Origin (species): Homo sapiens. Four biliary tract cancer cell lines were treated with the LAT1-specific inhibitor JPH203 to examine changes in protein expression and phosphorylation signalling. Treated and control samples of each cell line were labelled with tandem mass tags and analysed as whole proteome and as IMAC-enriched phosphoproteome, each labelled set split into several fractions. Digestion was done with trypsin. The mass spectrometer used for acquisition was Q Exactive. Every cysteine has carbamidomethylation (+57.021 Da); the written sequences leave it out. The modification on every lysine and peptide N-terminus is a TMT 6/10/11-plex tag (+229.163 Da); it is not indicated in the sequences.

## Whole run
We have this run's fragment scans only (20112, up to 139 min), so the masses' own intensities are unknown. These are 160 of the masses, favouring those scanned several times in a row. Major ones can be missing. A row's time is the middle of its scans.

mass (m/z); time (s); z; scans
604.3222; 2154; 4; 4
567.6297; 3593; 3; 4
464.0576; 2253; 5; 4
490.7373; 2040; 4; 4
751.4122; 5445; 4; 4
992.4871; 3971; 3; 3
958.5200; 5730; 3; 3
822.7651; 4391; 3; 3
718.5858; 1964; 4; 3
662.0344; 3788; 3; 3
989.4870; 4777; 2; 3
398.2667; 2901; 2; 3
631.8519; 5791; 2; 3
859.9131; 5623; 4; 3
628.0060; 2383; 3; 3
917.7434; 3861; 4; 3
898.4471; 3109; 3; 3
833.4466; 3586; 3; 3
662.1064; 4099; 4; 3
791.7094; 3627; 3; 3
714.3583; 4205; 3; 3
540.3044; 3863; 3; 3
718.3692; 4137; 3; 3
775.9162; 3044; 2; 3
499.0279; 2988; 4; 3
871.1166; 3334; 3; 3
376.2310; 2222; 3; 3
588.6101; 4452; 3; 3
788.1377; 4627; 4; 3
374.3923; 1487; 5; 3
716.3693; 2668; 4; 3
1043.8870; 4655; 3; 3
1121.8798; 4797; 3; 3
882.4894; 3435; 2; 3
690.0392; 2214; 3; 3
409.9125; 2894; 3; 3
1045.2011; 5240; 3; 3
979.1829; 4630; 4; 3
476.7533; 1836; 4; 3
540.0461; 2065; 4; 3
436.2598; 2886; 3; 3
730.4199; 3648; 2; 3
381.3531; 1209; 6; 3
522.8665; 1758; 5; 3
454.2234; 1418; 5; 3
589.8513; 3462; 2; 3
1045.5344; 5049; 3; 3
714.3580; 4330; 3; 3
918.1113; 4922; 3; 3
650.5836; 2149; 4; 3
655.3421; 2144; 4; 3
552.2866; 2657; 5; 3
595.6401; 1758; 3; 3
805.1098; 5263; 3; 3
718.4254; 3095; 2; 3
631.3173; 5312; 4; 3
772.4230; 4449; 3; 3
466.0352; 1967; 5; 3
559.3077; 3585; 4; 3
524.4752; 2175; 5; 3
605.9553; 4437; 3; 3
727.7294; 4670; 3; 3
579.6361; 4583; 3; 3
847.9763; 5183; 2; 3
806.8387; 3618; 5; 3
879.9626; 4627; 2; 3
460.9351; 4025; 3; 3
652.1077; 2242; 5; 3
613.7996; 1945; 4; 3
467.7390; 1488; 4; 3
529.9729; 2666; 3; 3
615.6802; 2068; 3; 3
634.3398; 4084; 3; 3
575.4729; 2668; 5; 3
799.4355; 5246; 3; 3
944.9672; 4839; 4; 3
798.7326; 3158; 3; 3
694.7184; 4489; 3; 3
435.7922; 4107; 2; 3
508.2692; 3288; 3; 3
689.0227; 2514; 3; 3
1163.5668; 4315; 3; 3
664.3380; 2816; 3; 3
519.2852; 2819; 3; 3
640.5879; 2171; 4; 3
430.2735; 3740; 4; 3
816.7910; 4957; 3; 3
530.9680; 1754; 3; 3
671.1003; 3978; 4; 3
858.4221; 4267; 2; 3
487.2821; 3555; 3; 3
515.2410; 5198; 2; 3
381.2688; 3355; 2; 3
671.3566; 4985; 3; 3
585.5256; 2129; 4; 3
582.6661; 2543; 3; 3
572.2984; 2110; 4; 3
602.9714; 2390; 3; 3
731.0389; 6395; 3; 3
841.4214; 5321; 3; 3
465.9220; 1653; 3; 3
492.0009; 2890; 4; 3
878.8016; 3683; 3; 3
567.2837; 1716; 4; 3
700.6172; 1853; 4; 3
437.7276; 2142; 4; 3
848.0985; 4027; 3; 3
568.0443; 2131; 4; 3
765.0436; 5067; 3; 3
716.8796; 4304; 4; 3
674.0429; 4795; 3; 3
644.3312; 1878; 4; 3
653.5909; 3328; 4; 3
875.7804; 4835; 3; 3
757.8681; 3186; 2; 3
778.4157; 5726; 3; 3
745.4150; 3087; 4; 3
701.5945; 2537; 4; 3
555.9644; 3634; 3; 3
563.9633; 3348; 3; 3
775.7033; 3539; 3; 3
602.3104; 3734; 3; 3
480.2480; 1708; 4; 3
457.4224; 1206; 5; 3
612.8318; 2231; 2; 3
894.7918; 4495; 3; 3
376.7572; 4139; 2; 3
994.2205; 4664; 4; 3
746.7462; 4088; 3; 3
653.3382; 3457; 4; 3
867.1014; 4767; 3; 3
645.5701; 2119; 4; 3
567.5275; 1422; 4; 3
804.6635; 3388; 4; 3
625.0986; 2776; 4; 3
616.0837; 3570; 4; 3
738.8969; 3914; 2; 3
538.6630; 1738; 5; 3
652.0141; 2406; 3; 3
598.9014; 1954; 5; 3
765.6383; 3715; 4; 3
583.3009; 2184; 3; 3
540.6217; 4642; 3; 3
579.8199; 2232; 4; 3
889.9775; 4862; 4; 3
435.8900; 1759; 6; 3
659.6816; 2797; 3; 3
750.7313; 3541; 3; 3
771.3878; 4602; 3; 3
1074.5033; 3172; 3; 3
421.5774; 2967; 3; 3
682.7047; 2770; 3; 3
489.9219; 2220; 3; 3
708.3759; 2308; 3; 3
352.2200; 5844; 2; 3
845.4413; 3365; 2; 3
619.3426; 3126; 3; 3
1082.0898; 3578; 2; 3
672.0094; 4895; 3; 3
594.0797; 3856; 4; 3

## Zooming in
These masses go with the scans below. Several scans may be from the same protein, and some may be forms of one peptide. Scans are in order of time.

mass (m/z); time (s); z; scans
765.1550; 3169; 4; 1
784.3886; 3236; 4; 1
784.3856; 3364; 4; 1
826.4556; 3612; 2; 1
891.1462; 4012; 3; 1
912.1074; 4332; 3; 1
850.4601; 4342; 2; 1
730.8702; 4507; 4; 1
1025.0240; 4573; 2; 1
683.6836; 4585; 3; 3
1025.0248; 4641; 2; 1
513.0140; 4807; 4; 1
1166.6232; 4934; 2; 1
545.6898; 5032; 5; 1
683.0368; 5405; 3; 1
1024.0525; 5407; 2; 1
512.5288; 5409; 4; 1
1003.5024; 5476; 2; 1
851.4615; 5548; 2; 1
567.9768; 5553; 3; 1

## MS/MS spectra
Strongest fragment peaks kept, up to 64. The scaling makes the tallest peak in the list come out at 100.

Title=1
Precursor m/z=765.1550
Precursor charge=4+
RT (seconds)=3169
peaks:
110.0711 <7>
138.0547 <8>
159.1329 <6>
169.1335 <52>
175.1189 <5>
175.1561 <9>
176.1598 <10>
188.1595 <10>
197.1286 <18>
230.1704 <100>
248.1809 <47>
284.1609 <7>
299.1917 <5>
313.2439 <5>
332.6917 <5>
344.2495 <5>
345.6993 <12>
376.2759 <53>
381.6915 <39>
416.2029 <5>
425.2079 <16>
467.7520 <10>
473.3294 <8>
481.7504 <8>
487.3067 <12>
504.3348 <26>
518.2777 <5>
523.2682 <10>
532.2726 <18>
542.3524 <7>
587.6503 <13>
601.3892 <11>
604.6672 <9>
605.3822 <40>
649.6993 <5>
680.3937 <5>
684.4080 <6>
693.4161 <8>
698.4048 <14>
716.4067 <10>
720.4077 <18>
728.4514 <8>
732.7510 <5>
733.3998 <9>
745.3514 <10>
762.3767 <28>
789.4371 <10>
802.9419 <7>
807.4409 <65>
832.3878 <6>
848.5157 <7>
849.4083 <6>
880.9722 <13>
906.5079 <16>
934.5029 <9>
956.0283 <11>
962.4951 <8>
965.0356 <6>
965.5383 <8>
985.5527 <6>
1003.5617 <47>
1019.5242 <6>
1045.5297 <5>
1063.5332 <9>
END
Putative IDs:
- RTCDSITPSKSS[+79.9663]PVPVSDTQK 0.80
- RTCDSITPSKS[+79.9663]SPVPVSDTQK 0.15
Source protein: Nucleolar protein 8 (NOL8, Q76FK4)
Ion assignments (first sequence):
169.13 → int PV-28
197.13 → int PV
230.17 → cleaved tag
284.16 → int PVS
376.28 → y1
381.69 → b4^2
416.20 → b5-18^2
425.21 → b5^2
481.75 → b6^2
487.31 → y2-17
504.33 → y2
523.27 → b7-18^2
532.27 → b7^2
542.35 → int PSK
605.38 → y3
720.41 → y4
745.35 → b4-17
762.38 → b4
789.44 → y5-18
802.94 → b10^2
807.44 → y5
832.39 → b5-17
849.41 → b5
880.97 → b12-98^2
906.51 → y6
934.50 → a6
962.50 → b6
985.55 → y7-18
1003.56 → y7
1045.53 → b7-18
1063.53 → b7

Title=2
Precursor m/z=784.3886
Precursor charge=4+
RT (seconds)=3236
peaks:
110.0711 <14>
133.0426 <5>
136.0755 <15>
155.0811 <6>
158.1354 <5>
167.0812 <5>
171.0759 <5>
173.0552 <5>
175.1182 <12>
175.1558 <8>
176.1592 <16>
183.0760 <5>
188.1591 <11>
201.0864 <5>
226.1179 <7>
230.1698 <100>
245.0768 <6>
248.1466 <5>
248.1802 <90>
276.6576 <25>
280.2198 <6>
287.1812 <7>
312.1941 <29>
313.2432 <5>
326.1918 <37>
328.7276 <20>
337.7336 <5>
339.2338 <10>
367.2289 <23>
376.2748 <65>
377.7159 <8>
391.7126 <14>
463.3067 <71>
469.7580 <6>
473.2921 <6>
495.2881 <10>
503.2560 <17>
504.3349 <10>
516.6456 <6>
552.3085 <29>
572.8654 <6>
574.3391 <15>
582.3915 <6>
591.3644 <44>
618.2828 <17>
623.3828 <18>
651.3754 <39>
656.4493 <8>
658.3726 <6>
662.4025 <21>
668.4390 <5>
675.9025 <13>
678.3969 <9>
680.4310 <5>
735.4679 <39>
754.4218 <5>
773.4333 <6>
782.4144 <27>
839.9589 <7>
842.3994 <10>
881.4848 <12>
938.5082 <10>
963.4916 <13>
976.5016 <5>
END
Putative IDs:
- HQGVMVGM[+15.9949]GQKDS[+79.9663]YVGDEAQSK 0.80
- HQGVMVGM[+15.9949]GQKDSY[+79.9663]VGDEAQSK 0.20
Source protein: Actin, cytoplasmic 2 (ACTG1, P63261) (or a close relative)
Ion assignments (first sequence):
110.07 → immonium H
136.08 → immonium Y
173.06 → int GD
183.08 → int EA-18
201.09 → int EA
230.17 → cleaved tag
245.08 → int DE
248.15 → b2^2
276.66 → b3^2
287.18 → y3-18^2
326.19 → b4^2
339.23 → a1
367.23 → b1
376.27 → y1
391.71 → b5^2
463.31 → y2
469.76 → b7^2
473.29 → int KD
495.29 → b2
552.31 → b3
574.34 → y3-17
591.36 → y3
623.38 → a4
651.38 → b4
658.37 → int GQKD
662.40 → y4
754.42 → a5
773.43 → y5-18
782.41 → b5
881.48 → b6
938.51 → b7
963.49 → y7
976.50 → y14-98^2

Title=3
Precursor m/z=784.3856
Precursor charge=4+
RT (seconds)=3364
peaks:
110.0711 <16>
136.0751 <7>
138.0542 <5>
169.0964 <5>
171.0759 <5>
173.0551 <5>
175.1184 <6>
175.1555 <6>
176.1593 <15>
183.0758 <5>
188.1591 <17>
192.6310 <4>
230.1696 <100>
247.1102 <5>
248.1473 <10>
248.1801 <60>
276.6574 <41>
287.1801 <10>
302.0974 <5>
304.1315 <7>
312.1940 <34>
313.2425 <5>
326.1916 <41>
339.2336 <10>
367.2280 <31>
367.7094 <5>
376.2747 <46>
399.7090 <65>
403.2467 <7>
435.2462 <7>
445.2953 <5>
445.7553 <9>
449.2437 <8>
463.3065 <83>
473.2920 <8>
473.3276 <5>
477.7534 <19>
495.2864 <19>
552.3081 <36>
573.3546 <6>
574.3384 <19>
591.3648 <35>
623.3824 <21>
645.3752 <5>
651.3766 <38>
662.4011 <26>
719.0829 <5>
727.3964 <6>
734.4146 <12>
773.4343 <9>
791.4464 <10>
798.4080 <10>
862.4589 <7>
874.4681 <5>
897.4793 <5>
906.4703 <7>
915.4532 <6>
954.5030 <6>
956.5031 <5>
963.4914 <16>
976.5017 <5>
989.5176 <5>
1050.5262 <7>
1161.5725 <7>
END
Putative IDs:
- HQGVM[+15.9949]VGMGQKDS[+79.9663]YVGDEAQSK 0.85
- HQGVM[+15.9949]VGMGQKDSY[+79.9663]VGDEAQSK 0.10
Source protein: Actin, cytoplasmic 2 (ACTG1, P63261) (or a close relative)
Ion assignments (first sequence):
110.07 → immonium H
136.08 → immonium Y
173.06 → int GD
230.17 → cleaved tag
247.11 → int VM[+15.9949]
248.15 → b2^2
276.66 → b3^2
287.18 → y3-18^2
302.10 → int GDE
304.13 → int GVM[+15.9949]
326.19 → b4^2
339.23 → a1
367.23 → b1
376.27 → y1
399.71 → b5^2
445.30 → y2-18
449.24 → b6^2
463.31 → y2
473.29 → int KD
477.75 → b7^2
495.29 → b2
552.31 → b3
573.35 → y3-18
574.34 → y3-17
591.36 → y3
623.38 → a4
645.38 → y4-17
651.38 → b4
662.40 → y4
734.41 → b5-64
773.43 → y5-18
791.45 → y5
798.41 → b5
897.48 → b6
906.47 → y6
954.50 → b7
963.49 → y7
976.50 → y14-98^2

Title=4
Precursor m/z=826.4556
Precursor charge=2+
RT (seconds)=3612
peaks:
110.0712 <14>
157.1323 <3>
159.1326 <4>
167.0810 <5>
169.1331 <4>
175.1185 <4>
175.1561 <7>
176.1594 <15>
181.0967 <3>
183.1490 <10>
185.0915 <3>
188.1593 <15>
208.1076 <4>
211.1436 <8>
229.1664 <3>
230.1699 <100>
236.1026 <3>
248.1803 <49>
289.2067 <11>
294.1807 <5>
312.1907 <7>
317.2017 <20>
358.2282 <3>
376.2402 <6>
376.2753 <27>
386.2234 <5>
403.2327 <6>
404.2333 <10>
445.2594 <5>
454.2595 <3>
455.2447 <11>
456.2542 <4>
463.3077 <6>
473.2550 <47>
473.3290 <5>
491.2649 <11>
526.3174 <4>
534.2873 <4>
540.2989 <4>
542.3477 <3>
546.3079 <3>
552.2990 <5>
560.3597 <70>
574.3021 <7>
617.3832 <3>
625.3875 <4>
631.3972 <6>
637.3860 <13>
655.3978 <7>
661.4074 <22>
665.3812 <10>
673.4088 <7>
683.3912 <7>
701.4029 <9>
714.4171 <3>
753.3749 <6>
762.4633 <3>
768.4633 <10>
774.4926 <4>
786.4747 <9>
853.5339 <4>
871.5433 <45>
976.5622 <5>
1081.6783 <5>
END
Putative IDs:
- SSS[+79.9663]PIPLTPSK 0.98
Source protein: MSL complex subunit 3 (MSL3, Q8N5Y2)
Ion assignments:
167.08 → int PS-18
183.15 → int PI-28
185.09 → int PS
211.14 → int PI
230.17 → cleaved tag
289.21 → a1
294.18 → int PLT-18
312.19 → int PLT
317.20 → b1
376.24 → a2
376.28 → y1
386.22 → b2-18
404.23 → b2
463.31 → y2
473.26 → b3-98
542.35 → y3-18
560.36 → y3
661.41 → y4
683.39 → b5-98
774.49 → y5
853.53 → y6-18
871.54 → y6
1081.68 → y8

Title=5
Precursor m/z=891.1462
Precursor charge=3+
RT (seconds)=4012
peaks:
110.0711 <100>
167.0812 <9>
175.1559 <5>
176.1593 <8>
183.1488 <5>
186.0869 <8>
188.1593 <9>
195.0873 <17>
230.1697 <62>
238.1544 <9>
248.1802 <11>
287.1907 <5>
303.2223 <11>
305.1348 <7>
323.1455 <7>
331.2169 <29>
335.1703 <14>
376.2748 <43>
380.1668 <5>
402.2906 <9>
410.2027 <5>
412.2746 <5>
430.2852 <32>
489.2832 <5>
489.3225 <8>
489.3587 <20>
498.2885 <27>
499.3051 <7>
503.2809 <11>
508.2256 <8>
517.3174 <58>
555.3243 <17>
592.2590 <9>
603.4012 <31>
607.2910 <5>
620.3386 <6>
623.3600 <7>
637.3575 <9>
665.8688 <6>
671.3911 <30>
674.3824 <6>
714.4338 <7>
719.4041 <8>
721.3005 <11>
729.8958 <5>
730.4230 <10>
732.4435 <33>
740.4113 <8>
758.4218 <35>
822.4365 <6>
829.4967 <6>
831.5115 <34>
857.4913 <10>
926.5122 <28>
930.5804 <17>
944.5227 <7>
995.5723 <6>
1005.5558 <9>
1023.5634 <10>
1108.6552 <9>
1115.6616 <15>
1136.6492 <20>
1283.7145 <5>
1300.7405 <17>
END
Putative IDs:
- TVSPGSVS[+79.9663]PIHGQGQVVENLK 0.99
Source protein: Intersectin-2 (ITSN2, Q9NZM3)
Ion assignments:
110.07 → immonium H
186.09 → int GQ
195.09 → int HG
230.17 → cleaved tag
303.22 → a1
323.15 → int HGQ
331.22 → b1
376.27 → y1
380.17 → int HGQG
402.29 → a2
412.27 → b2-18
430.29 → b2
489.32 → a3
489.36 → y2
499.31 → b3-18
517.32 → b3
603.40 → y3
637.36 → b11-98^2
665.87 → b12-98^2
671.39 → b5
714.43 → y4-18
719.40 → y11^2
729.90 → b13-98^2
730.42 → a6
732.44 → y4
740.41 → b6-18
758.42 → b6
822.44 → b15-98^2
829.50 → a7
831.51 → y5
857.49 → b7
926.51 → b8-98
930.58 → y6
1023.56 → b9-98
1115.66 → y8
1136.65 → b10-98
1283.71 → y10-17
1300.74 → y10

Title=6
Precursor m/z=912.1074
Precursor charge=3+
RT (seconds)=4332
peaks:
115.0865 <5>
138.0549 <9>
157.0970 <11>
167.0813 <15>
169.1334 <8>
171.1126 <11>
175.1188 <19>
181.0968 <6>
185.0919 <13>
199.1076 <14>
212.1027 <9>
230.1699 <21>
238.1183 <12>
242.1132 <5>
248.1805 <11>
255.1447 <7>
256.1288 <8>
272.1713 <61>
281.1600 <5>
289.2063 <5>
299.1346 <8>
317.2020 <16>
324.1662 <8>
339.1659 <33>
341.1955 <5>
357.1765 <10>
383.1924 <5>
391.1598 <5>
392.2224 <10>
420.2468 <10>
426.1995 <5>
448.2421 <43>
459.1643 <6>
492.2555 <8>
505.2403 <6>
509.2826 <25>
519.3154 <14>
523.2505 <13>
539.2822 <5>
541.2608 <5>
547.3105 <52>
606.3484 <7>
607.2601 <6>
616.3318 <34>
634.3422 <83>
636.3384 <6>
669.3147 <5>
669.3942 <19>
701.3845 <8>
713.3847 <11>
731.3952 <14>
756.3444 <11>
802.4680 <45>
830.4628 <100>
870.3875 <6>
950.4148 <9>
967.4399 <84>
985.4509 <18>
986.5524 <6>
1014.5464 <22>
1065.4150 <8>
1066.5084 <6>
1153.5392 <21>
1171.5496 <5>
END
Putative IDs:
- SMVSPVPSPTGTISVPNSCPAS[+79.9663]PR 0.99
Source protein: Forkhead box protein K1 (FOXK1, P85037)
Ion assignments:
157.10 → int SP-28
167.08 → int SP-18
171.11 → int PT-28
175.12 → y1
181.10 → int PT-18
185.09 → int SP
199.11 → int PT
212.10 → int PN
230.17 → cleaved tag
238.12 → int PTG-18
255.14 → y2-17
256.13 → int PTG
272.17 → y2
289.21 → a1
299.13 → int PNS
317.20 → b1
341.20 → y3-98
357.18 → int PTGT
383.19 → int PSPT
420.25 → a2
448.24 → b2
459.16 → int PNSC
509.28 → y5-98
519.32 → a3
541.26 → int PSPTGT
547.31 → b3
606.35 → a4
607.26 → y5
616.33 → b4-18
634.34 → b4
669.31 → y6-98
713.38 → b5-18
731.40 → b5
756.34 → y7-98
802.47 → a6
830.46 → b6
870.39 → y8-98
967.44 → y9-98
986.55 → a8
1014.55 → b8
1065.42 → y9
1066.51 → y10-98
1153.54 → y11-98

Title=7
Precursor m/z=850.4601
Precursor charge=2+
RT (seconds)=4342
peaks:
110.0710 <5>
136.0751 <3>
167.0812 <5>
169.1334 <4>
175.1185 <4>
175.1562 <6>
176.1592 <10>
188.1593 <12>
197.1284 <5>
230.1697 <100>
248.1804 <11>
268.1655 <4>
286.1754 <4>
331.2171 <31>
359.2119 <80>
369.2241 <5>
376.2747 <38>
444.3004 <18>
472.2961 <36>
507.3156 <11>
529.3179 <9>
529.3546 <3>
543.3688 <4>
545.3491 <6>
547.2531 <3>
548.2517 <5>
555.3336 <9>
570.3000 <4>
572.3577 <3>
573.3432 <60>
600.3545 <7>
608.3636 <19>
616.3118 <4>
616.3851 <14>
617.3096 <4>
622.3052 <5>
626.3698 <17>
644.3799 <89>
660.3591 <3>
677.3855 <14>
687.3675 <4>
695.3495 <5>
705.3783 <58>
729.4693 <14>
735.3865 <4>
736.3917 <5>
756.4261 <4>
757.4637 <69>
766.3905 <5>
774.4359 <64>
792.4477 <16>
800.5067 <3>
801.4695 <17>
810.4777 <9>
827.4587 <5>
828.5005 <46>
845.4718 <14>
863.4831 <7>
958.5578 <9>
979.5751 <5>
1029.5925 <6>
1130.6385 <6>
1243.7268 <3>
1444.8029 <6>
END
Putative IDs:
- EITALAPS[+79.9663]TMK 0.99
Source protein: Actin, cytoplasmic 2 (ACTG1, P63261) (or a close relative)
Ion assignments:
230.17 → cleaved tag
268.17 → int ITA-18
286.18 → int ITA
331.22 → a1
359.21 → b1
376.27 → y1
444.30 → a2
472.30 → b2
507.32 → y2
545.35 → a3
555.33 → b3-18
573.34 → b3
608.36 → y3
616.39 → a4
626.37 → b4-18
644.38 → b4
677.39 → y4-98
729.47 → a5
757.46 → b5
774.44 → y5-98
800.51 → a6
801.47 → p-98^2
828.50 → b6
845.47 → y6-98
958.56 → y7-98
1029.59 → y8-98
1130.64 → y9-98
1243.73 → y10-98

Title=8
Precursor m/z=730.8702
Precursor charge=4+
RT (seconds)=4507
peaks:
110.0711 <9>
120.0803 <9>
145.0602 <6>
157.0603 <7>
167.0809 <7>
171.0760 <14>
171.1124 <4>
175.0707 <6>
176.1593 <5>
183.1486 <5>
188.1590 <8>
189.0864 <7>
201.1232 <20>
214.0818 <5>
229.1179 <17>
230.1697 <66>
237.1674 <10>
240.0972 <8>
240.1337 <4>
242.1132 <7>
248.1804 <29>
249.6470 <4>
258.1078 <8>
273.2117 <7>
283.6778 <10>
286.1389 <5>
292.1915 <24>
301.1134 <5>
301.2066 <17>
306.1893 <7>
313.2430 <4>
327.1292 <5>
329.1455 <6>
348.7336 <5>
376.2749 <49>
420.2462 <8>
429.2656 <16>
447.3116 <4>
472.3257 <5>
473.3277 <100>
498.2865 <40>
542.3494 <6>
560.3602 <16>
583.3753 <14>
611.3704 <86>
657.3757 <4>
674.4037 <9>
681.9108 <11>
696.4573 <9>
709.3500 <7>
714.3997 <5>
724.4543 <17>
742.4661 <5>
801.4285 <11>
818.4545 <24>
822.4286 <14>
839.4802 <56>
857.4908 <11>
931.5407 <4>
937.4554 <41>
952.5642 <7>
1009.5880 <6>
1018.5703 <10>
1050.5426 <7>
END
Putative IDs:
- AQS[+79.9663]LIDLGSSSSTSSTASLSGNSPK 0.99
Source protein: Intersectin-2 (ITSN2, Q9NZM3)
Ion assignments:
145.06 → int GS
157.06 → int SS-18
171.08 → int ST-18
171.11 → int LG
175.07 → int SS
189.09 → int ST
201.12 → int SL
229.12 → int ID
230.17 → cleaved tag
237.17 → y2^2
273.21 → a1
286.14 → int DLG
301.21 → b1
376.27 → y1
429.27 → b2
473.33 → y2
498.29 → b3-98
542.35 → y3-18
560.36 → y3
611.37 → b4-98
657.38 → y4-17
674.40 → y4
709.35 → b4
714.40 → y5-17
724.45 → b5-98
801.43 → y6-17
818.45 → y6
822.43 → b5
839.48 → b6-98
931.54 → y7
937.46 → b6
952.56 → b7-98
1009.59 → b8-98
1018.57 → y8
1050.54 → b7

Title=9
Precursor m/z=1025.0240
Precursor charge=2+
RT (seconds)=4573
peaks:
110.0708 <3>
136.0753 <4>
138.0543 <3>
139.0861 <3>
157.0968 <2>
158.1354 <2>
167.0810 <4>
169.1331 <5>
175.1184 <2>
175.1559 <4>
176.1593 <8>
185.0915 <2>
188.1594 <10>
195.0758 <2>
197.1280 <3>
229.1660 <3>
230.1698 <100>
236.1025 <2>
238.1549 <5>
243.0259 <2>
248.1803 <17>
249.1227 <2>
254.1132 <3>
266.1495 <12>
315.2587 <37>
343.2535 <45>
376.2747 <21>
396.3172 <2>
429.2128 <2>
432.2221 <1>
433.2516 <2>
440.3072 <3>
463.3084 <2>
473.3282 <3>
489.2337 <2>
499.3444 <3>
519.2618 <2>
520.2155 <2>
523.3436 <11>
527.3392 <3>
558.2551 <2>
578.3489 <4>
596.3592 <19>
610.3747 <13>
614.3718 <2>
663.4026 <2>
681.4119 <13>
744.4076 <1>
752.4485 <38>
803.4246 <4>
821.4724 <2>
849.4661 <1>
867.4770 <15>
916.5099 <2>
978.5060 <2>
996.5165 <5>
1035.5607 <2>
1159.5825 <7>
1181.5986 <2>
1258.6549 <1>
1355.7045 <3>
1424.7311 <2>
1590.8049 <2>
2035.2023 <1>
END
Putative IDs:
- LPSS[+79.9663]PVYEDAASFK 0.99
Source protein: Src substrate cortactin (CTTN, Q14247)
Ion assignments:
136.08 → immonium Y
157.10 → int PS-28
167.08 → int PS-18
169.13 → int PV-28
185.09 → int PS
197.13 → int PV
230.17 → cleaved tag
315.26 → a1
343.25 → b1
376.27 → y1
440.31 → b2
489.23 → int PVYE
499.34 → a3
523.34 → y2
527.34 → b3
596.36 → b4-98
610.37 → y3
663.40 → y4-18
681.41 → y4
752.45 → y5
849.47 → y6-18
867.48 → y6
978.51 → y7-18
996.52 → y7
1159.58 → y8
1258.65 → y9
1355.70 → y10
1424.73 → y11-98

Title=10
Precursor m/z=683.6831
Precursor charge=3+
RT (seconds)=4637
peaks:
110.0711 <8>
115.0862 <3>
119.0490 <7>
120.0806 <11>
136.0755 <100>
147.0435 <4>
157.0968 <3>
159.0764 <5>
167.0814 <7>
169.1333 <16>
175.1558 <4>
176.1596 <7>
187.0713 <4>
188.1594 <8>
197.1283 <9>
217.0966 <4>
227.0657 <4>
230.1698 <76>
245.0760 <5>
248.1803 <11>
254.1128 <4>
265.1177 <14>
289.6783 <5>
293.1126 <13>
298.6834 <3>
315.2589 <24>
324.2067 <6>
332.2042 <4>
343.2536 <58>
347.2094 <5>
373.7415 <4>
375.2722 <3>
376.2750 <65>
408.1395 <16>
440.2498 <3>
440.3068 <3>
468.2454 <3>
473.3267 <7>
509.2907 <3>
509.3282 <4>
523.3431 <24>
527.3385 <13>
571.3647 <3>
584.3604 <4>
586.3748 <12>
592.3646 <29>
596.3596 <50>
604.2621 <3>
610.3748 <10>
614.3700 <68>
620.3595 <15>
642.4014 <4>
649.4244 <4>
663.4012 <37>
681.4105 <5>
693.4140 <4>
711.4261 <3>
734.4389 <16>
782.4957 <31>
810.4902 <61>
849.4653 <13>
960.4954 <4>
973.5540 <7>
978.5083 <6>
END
Same neutral mass as scan 9, in a different charge state. A modification may sit on another residue here, which would move the fragments between the two sites. The peaks in common include that scan's b1, b2, b3, y1 and y2.
Putative IDs:
- LPSSPVYEDAAS[+79.9663]FK 0.99
Source protein: Src substrate cortactin (CTTN, Q14247)
Ion assignments:
120.08 → immonium F
136.08 → immonium Y
159.08 → int DA-28
169.13 → int PV-28
187.07 → int DA
197.13 → int PV
227.07 → int ED-18
230.17 → cleaved tag
245.08 → int ED
265.12 → int YE-28
293.11 → int YE
315.26 → a1
332.20 → y4-98^2
343.25 → b1
376.28 → y1
408.14 → int YED
440.31 → b2
468.25 → int PSSPV
509.33 → b3-18
523.34 → y2
527.34 → b3
586.37 → a4
592.36 → y3-98
596.36 → b4-18
604.26 → int PVYED
614.37 → b4
663.40 → y4-98
693.41 → b5-18
711.43 → b5
734.44 → y5-98
782.50 → a6
810.49 → b6
849.47 → y6-98
973.55 → b7
978.51 → y7-98

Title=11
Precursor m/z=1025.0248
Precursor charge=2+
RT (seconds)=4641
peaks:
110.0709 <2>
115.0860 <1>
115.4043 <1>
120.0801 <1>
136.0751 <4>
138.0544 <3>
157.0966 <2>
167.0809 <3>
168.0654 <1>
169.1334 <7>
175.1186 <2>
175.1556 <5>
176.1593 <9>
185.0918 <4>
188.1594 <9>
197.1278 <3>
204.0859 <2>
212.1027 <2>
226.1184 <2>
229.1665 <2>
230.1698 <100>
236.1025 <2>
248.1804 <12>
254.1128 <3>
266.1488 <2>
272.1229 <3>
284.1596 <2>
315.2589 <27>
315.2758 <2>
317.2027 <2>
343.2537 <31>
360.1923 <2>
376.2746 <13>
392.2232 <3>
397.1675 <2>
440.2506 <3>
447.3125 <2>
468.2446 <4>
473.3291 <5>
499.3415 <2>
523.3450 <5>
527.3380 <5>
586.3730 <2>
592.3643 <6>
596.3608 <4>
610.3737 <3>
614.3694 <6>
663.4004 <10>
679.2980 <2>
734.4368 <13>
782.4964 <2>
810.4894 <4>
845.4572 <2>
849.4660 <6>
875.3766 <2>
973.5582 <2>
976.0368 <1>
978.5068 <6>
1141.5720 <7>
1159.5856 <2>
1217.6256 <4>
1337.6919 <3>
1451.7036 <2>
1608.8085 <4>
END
The same precursor as scan 9. A modification may sit on another residue here, which would move the fragments between the two sites. Shared peaks include that scan's b1, b3, y1 and y2.
Putative IDs:
- LPSSPVYEDAAS[+79.9663]FK 0.99
Source protein: Src substrate cortactin (CTTN, Q14247)
Ion assignments:
120.08 → immonium F
136.08 → immonium Y
157.10 → int PS-28
167.08 → int PS-18
169.13 → int PV-28
185.09 → int PS
197.13 → int PV
230.17 → cleaved tag
254.11 → int PSS-18
266.15 → int SPV-18
272.12 → int PSS
284.16 → int SPV
315.26 → a1
343.25 → b1
360.19 → int PVY
376.27 → y1
468.24 → int PSSPV
499.34 → a3
523.35 → y2
527.34 → b3
586.37 → a4
592.36 → y3-98
596.36 → b4-18
614.37 → b4
663.40 → y4-98
734.44 → y5-98
782.50 → a6
810.49 → b6
849.47 → y6-98
973.56 → b7
976.04 → p-98^2
978.51 → y7-98
1141.57 → y8-98
1217.63 → b9
1337.69 → y10-98
1608.81 → y13-98

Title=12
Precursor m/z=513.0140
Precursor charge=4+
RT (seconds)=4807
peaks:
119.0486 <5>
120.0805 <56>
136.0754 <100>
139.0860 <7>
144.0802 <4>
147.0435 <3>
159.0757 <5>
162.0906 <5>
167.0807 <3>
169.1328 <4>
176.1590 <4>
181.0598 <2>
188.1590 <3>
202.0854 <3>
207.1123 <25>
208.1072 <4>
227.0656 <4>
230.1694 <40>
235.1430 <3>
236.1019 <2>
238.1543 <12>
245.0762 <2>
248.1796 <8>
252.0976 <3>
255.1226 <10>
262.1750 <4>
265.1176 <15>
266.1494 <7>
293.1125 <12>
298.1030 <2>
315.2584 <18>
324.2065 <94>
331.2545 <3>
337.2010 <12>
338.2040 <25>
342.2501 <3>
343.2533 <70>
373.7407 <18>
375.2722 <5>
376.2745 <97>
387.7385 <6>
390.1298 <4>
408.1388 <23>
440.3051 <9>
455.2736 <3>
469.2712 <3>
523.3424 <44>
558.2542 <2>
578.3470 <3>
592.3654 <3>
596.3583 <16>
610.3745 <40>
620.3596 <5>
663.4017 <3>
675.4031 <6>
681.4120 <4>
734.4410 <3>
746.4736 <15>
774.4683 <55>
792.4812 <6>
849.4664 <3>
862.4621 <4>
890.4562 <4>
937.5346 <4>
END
The same neutral mass as scan 10, at another charge, but 3 min later. A modification may sit on another residue here, which would move the fragments between the two sites. Shared peaks include that scan's b1, b2, y1 and y2.
Putative IDs:
- LPSS[+79.9663]PVYEDAASFK 0.75
- LPS[+79.9663]SPVYEDAASFK 0.20
Source protein: Src substrate cortactin (CTTN, Q14247)
Ion assignments (first sequence):
120.08 → immonium F
136.08 → immonium Y
159.08 → int AS
227.07 → int ED-18
230.17 → cleaved tag
245.08 → int ED
262.18 → y2^2
265.12 → int YE-28
293.11 → int YE
315.26 → a1
343.25 → b1
376.27 → y1
390.13 → int YED-18
408.14 → int YED
440.31 → b2
523.34 → y2
592.37 → y3-18
596.36 → b4-98
610.37 → y3
663.40 → y4-18
681.41 → y4
734.44 → y5-18
792.48 → b6-98
849.47 → y6-18
862.46 → a6
890.46 → b6

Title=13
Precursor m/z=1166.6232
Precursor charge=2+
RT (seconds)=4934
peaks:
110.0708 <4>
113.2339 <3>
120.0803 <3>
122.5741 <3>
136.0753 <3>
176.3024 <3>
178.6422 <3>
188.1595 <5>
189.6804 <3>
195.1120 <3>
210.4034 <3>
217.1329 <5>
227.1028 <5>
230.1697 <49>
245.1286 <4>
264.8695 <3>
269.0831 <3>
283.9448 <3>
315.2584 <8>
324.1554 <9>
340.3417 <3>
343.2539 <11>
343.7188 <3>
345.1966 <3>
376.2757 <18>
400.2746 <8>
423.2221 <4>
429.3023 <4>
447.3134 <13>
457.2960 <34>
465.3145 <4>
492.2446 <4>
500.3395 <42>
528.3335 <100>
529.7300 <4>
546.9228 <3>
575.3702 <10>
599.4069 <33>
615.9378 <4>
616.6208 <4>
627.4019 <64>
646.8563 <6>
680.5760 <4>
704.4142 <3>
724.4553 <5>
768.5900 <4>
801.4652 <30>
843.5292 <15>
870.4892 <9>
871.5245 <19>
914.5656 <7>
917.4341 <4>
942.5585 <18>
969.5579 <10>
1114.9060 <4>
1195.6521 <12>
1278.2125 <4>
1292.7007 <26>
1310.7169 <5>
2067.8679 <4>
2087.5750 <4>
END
Putative IDs:
- LGGAVPFAPPEVS[+79.9663]PEQAK 0.99
Source protein: Uncharacterized protein FLJ45252 (Q6ZSR9)
Ion assignments:
120.08 → immonium F
195.11 → int PP
217.13 → int PF-28
227.10 → int PE
230.17 → cleaved tag
245.13 → int PF
315.26 → a1
324.16 → int PPE
343.25 → b1
376.28 → y1
400.27 → b2
423.22 → int PPEV
429.30 → a3
447.31 → y2
457.30 → b3
500.34 → a4
528.33 → b4
575.37 → y3
599.41 → a5
627.40 → b5
646.86 → y10-98^2
704.41 → y4
724.46 → b6
801.47 → y5
843.53 → a7
870.49 → y6-98
871.52 → b7
914.57 → a8
942.56 → b8
969.56 → y7-98
1195.65 → y9-98
1292.70 → y10-98

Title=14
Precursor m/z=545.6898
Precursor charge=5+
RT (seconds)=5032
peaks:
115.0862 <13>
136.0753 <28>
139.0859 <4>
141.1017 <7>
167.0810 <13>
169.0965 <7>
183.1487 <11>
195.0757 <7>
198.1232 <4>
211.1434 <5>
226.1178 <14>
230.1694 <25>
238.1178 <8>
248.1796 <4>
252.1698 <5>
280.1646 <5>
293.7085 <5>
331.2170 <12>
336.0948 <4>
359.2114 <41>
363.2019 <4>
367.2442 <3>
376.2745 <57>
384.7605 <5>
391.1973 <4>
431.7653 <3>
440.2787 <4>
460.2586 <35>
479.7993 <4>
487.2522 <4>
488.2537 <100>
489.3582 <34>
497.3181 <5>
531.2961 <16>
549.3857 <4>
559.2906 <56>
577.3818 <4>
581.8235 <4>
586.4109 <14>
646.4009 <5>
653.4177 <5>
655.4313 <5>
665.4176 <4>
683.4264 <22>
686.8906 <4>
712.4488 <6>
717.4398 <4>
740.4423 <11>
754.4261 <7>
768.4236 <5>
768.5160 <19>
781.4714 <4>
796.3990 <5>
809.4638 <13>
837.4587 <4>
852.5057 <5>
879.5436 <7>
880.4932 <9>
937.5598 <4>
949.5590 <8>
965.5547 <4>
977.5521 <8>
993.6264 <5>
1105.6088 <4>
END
Putative IDs:
- EEAPAS[+79.9663]PLRPLYPQIS[+79.9663]PLK 0.99
Source protein: Forkhead box protein K1 (FOXK1, P85037)
Ion assignments:
136.08 → immonium Y
141.10 → int AP-28
169.10 → int AP
183.15 → int PL-28
198.12 → int PQ-28
211.14 → int PL
226.12 → int PQ
230.17 → cleaved tag
293.71 → y3^2
331.22 → a1
336.09 → int PAS[+79.9663]
359.21 → b1
367.24 → int PLR
376.27 → y1
384.76 → y5-98^2
460.26 → a2
488.25 → b2
489.36 → y2
497.32 → y7-98^2
531.30 → a3
559.29 → b3
577.38 → int PLRPL
581.82 → b9-98^2
586.41 → y3
655.43 → y4-98
686.89 → b11-98^2
740.44 → int PLRPLY
768.42 → b12-98^2
768.52 → y5-98
796.40 → b6-98
993.63 → y7-98

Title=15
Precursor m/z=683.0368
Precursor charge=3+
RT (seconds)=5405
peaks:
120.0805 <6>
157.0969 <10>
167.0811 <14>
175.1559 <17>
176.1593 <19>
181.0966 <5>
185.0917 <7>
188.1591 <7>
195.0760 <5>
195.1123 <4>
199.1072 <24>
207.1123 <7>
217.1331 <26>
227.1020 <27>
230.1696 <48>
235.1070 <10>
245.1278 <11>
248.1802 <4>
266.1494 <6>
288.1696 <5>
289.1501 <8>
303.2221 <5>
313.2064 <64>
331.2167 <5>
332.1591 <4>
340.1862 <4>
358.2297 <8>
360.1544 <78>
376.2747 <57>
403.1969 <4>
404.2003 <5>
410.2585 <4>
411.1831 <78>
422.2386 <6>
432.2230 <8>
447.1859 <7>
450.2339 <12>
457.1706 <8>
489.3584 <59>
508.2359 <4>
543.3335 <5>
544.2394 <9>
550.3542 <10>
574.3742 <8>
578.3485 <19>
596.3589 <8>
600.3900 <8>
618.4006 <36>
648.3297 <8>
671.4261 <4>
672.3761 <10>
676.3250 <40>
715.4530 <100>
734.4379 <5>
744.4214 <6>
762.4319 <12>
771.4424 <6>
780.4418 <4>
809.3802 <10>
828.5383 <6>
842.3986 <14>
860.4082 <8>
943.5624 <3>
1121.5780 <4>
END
Putative IDs:
- T[+79.9663]PPAPSPFDLPELK 0.99
Source protein: Chromosome-associated kinesin KIF4A (KIF4A, O95239)
Ion assignments:
120.08 → immonium F
157.10 → int PS-28
167.08 → int PS-18
185.09 → int PS
195.11 → int PP
199.11 → int PE-28
217.13 → int PF-28
227.10 → int PE
230.17 → cleaved tag
245.13 → int PF
266.15 → int PPA
332.16 → int SPF
340.19 → int LPE
358.23 → y4^2
360.15 → int PFD
376.27 → y1
410.26 → b2-98
411.18 → b1
447.19 → int SPFD
450.23 → int PPAPS
489.36 → y2
508.24 → b2
544.24 → int PSPFD
578.35 → b4-98
600.39 → y3-18
618.40 → y3
648.33 → a4
676.33 → b4
715.45 → y4
762.43 → b6-98
828.54 → y5
842.40 → b6-18
860.41 → b6
943.56 → y6
1121.58 → b9-98

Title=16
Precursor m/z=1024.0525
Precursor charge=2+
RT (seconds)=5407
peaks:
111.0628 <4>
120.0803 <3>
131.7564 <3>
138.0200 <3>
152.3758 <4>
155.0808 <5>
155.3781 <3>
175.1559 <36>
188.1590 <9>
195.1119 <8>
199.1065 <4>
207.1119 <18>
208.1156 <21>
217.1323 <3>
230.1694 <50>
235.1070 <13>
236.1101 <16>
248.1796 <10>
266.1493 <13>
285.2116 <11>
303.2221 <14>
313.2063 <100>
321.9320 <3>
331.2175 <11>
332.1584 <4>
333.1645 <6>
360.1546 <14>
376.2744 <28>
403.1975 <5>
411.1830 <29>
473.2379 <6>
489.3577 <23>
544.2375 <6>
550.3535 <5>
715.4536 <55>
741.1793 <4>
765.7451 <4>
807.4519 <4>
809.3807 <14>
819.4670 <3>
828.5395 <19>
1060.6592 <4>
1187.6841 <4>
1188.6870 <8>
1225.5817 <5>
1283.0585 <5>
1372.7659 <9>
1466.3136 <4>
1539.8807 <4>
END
Same neutral mass as scan 15, in a different charge state and at about the same time. The peaks in common include scan 15's b1, y1, y2, y4 and y5.
Putative IDs:
- T[+79.9663]PPAPSPFDLPELK 0.85
- TPPAPS[+79.9663]PFDLPELK 0.10
Source protein: Chromosome-associated kinesin KIF4A (KIF4A, O95239)
Ion assignments (first sequence):
120.08 → immonium F
230.17 → cleaved tag
266.15 → int PPA
332.16 → int SPF
360.15 → int PFD
376.27 → y1
411.18 → b1
473.24 → int PFDL
489.36 → y2
544.24 → int PSPFD
715.45 → y4
828.54 → y5
1187.68 → y8

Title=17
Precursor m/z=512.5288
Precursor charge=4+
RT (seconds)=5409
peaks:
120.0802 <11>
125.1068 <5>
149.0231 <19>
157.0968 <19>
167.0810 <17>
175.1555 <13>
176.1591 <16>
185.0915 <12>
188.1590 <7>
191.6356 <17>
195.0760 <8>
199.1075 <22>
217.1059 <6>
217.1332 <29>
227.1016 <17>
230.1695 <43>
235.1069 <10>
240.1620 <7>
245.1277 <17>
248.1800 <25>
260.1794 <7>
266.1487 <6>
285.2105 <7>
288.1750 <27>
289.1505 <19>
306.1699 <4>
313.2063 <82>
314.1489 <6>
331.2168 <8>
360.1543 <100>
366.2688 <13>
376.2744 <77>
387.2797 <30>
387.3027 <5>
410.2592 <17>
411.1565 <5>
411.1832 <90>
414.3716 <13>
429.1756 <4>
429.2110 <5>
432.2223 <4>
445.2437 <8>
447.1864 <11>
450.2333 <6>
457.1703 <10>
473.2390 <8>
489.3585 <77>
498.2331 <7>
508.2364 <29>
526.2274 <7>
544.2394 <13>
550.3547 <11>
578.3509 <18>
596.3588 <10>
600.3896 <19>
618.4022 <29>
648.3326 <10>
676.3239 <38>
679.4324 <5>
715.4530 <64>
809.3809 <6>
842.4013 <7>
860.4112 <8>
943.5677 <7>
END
Same neutral mass as scan 15, in a different charge state and at about the same time. Shared peaks include scan 15's b2, b4, b6, y1, y2, y3, y4 and y6.
Putative IDs:
- T[+79.9663]PPAPSPFDLPELK 0.99
Source protein: Chromosome-associated kinesin KIF4A (KIF4A, O95239)
Ion assignments:
120.08 → immonium F
230.17 → cleaved tag
266.15 → int PPA
360.15 → int PFD
376.27 → y1
410.26 → b2-98
411.18 → b1
429.21 → int PSPF
447.19 → int SPFD
450.23 → int PPAPS
473.24 → int PFDL
489.36 → y2
508.24 → b2
544.24 → int PSPFD
578.35 → b4-98
600.39 → y3-18
618.40 → y3
648.33 → a4
676.32 → b4
715.45 → y4
842.40 → b6-18
860.41 → b6
943.57 → y6

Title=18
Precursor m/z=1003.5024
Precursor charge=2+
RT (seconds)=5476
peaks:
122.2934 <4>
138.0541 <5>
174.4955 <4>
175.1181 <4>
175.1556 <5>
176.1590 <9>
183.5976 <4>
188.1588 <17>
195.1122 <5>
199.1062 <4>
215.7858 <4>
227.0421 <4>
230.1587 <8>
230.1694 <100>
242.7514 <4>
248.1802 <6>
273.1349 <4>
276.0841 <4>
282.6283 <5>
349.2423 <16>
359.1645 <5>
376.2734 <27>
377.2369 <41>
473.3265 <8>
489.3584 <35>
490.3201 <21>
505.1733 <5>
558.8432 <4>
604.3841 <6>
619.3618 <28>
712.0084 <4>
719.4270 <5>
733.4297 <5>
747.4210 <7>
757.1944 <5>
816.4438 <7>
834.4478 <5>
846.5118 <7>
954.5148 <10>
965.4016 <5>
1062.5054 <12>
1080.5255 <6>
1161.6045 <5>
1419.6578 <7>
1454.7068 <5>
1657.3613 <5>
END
Putative IDs:
- FLEQS[+79.9663]MDIEDLK 0.99
Source protein: Chromosome-associated kinesin KIF4A (KIF4A, O95239) (or a close relative)
Ion assignments:
230.17 → cleaved tag
349.24 → a1
376.27 → y1
377.24 → b1
489.36 → y2
490.32 → b2
604.38 → y3
619.36 → b3
719.43 → a4
733.43 → y4
747.42 → b4
816.44 → b5-98
846.51 → y5
954.51 → p-98^2
1062.51 → b7-98
1161.60 → y8-98
1419.66 → b10-98

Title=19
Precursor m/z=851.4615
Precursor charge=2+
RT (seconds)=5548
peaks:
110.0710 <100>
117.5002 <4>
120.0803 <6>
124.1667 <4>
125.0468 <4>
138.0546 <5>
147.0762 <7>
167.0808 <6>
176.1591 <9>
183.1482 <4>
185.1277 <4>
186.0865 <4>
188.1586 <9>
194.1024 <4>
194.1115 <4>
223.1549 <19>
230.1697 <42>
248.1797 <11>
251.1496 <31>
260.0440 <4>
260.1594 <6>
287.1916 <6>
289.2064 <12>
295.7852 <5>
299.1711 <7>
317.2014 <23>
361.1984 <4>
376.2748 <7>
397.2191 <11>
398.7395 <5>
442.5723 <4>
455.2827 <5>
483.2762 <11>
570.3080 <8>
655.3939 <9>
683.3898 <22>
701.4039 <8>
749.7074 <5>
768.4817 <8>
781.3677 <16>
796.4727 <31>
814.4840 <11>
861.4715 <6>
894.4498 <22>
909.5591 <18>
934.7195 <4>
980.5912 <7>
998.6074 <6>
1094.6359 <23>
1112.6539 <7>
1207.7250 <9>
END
Putative IDs:
- SPS[+79.9663]SLLIANLHLQ 0.75
- SPSS[+79.9663]LLIANLHLQ 0.25
Source protein: Protein FAM91A1 (FAM91A1, Q658Y4)
Ion assignments (first sequence):
110.07 → immonium H
147.08 → y1
185.13 → int IA
186.09 → int AN
223.15 → int LH-28
230.17 → cleaved tag
251.15 → int LH
260.16 → y2
289.21 → a1
299.17 → int IAN
317.20 → b1
397.22 → y3
483.28 → b3-98
570.31 → b4-98
683.39 → b5-98
781.37 → b5
796.47 → b6-98
894.45 → b6
909.56 → b7-98
980.59 → b8-98
1094.64 → b9-98
1207.73 → b10-98

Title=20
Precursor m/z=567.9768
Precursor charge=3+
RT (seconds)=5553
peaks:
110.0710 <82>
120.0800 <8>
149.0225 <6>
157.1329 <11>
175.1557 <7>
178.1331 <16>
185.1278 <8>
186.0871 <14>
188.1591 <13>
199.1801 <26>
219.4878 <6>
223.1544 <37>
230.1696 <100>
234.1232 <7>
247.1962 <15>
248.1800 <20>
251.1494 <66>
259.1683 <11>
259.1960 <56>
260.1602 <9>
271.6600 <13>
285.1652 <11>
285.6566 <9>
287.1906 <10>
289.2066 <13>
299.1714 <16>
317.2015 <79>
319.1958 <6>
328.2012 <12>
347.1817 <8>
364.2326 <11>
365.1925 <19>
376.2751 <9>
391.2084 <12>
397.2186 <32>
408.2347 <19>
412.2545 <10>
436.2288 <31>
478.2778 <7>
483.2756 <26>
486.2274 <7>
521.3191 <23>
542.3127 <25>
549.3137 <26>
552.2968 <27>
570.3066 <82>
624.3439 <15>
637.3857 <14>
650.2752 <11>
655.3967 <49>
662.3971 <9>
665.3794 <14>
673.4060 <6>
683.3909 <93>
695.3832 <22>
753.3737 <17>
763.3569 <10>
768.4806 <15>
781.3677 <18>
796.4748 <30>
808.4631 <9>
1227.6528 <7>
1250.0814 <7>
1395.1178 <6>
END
Putative IDs:
- SPS[+79.9663]SLLIANLHLQ 0.90
- SPSS[+79.9663]LLIANLHLQ 0.05
Source protein: Protein FAM91A1 (FAM91A1, Q658Y4)
Ion assignments (first sequence):
110.07 → immonium H
230.17 → cleaved tag
260.16 → y2
289.21 → a1
299.17 → int IAN
317.20 → b1
364.23 → int LHL
365.19 → int NLH
397.22 → y3
412.25 → int LIAN
436.23 → int ANLH
478.28 → int NLHL
483.28 → b3-98
570.31 → b4-98
624.34 → y5
650.28 → b4-18
683.39 → b5-98
695.38 → y6
753.37 → a5
763.36 → b5-18
781.37 → b5
796.47 → b6-98
808.46 → y7

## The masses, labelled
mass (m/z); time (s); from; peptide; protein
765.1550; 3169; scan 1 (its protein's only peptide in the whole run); RTCDSITPSKSS[+79.9663]PVPVSDTQK (site uncertain); NOL8 (rests on one peptide)
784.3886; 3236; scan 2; HQGVMVGM[+15.9949]GQKDS[+79.9663]YVGDEAQSK (site uncertain); ACTG1 (or a close relative)
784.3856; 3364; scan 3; HQGVM[+15.9949]VGMGQKDS[+79.9663]YVGDEAQSK (site uncertain); ACTG1 (or a close relative)
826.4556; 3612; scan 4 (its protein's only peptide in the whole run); SSS[+79.9663]PIPLTPSK; MSL3 (rests on one peptide)
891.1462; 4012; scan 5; TVSPGSVS[+79.9663]PIHGQGQVVENLK; ITSN2
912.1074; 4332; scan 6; SMVSPVPSPTGTISVPNSCPAS[+79.9663]PR; FOXK1
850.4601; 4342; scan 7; EITALAPS[+79.9663]TMK; ACTG1 (or a close relative)
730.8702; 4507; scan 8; AQS[+79.9663]LIDLGSSSSTSSTASLSGNSPK; ITSN2
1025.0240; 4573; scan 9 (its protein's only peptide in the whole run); LPSS[+79.9663]PVYEDAASFK; CTTN (rests on one peptide)
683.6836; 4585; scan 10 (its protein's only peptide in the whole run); LPSSPVYEDAAS[+79.9663]FK; CTTN (rests on one peptide)
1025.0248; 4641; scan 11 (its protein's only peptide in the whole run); LPSSPVYEDAAS[+79.9663]FK; CTTN (rests on one peptide)
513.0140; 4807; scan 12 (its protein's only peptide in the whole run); LPSS[+79.9663]PVYEDAASFK (site uncertain); CTTN (rests on one peptide)
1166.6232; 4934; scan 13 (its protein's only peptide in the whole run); LGGAVPFAPPEVS[+79.9663]PEQAK; Uncharacterized protein FLJ45252 (Q6ZSR9) (rests on one peptide)
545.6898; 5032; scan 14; EEAPAS[+79.9663]PLRPLYPQIS[+79.9663]PLK; FOXK1
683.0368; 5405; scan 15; T[+79.9663]PPAPSPFDLPELK; KIF4A
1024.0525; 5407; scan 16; T[+79.9663]PPAPSPFDLPELK (site uncertain); KIF4A
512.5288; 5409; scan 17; T[+79.9663]PPAPSPFDLPELK; KIF4A
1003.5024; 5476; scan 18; FLEQS[+79.9663]MDIEDLK; KIF4A (or a close relative)
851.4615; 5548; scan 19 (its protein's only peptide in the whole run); SPS[+79.9663]SLLIANLHLQ (site uncertain); FAM91A1 (rests on one peptide)
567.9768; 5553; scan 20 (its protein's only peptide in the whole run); SPS[+79.9663]SLLIANLHLQ (site uncertain); FAM91A1 (rests on one peptide)

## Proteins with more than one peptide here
- Scans 2, 3 and 7: 2 peptides of Actin, cytoplasmic 2 (ACTG1, P63261). These scans cover residues 40-61 and 316-326 of its 375 residues. Each could also come from a close relative.
- Scans 5 and 8: 2 peptides of Intersectin-2 (ITSN2, Q9NZM3). These scans cover residues 208-232 and 882-902 of its 1697 residues.
- Scans 6 and 14: 2 peptides of Forkhead box protein K1 (FOXK1, P85037). These scans cover residues 208-226 and 236-259 of its 733 residues.
- Scans 15, 16, 17 and 18: 2 peptides of Chromosome-associated kinesin KIF4A (KIF4A, O95239). These scans cover residues 1034-1045 and 1181-1194 of its 1232 residues. 1 of the peptides could also come from a close relative.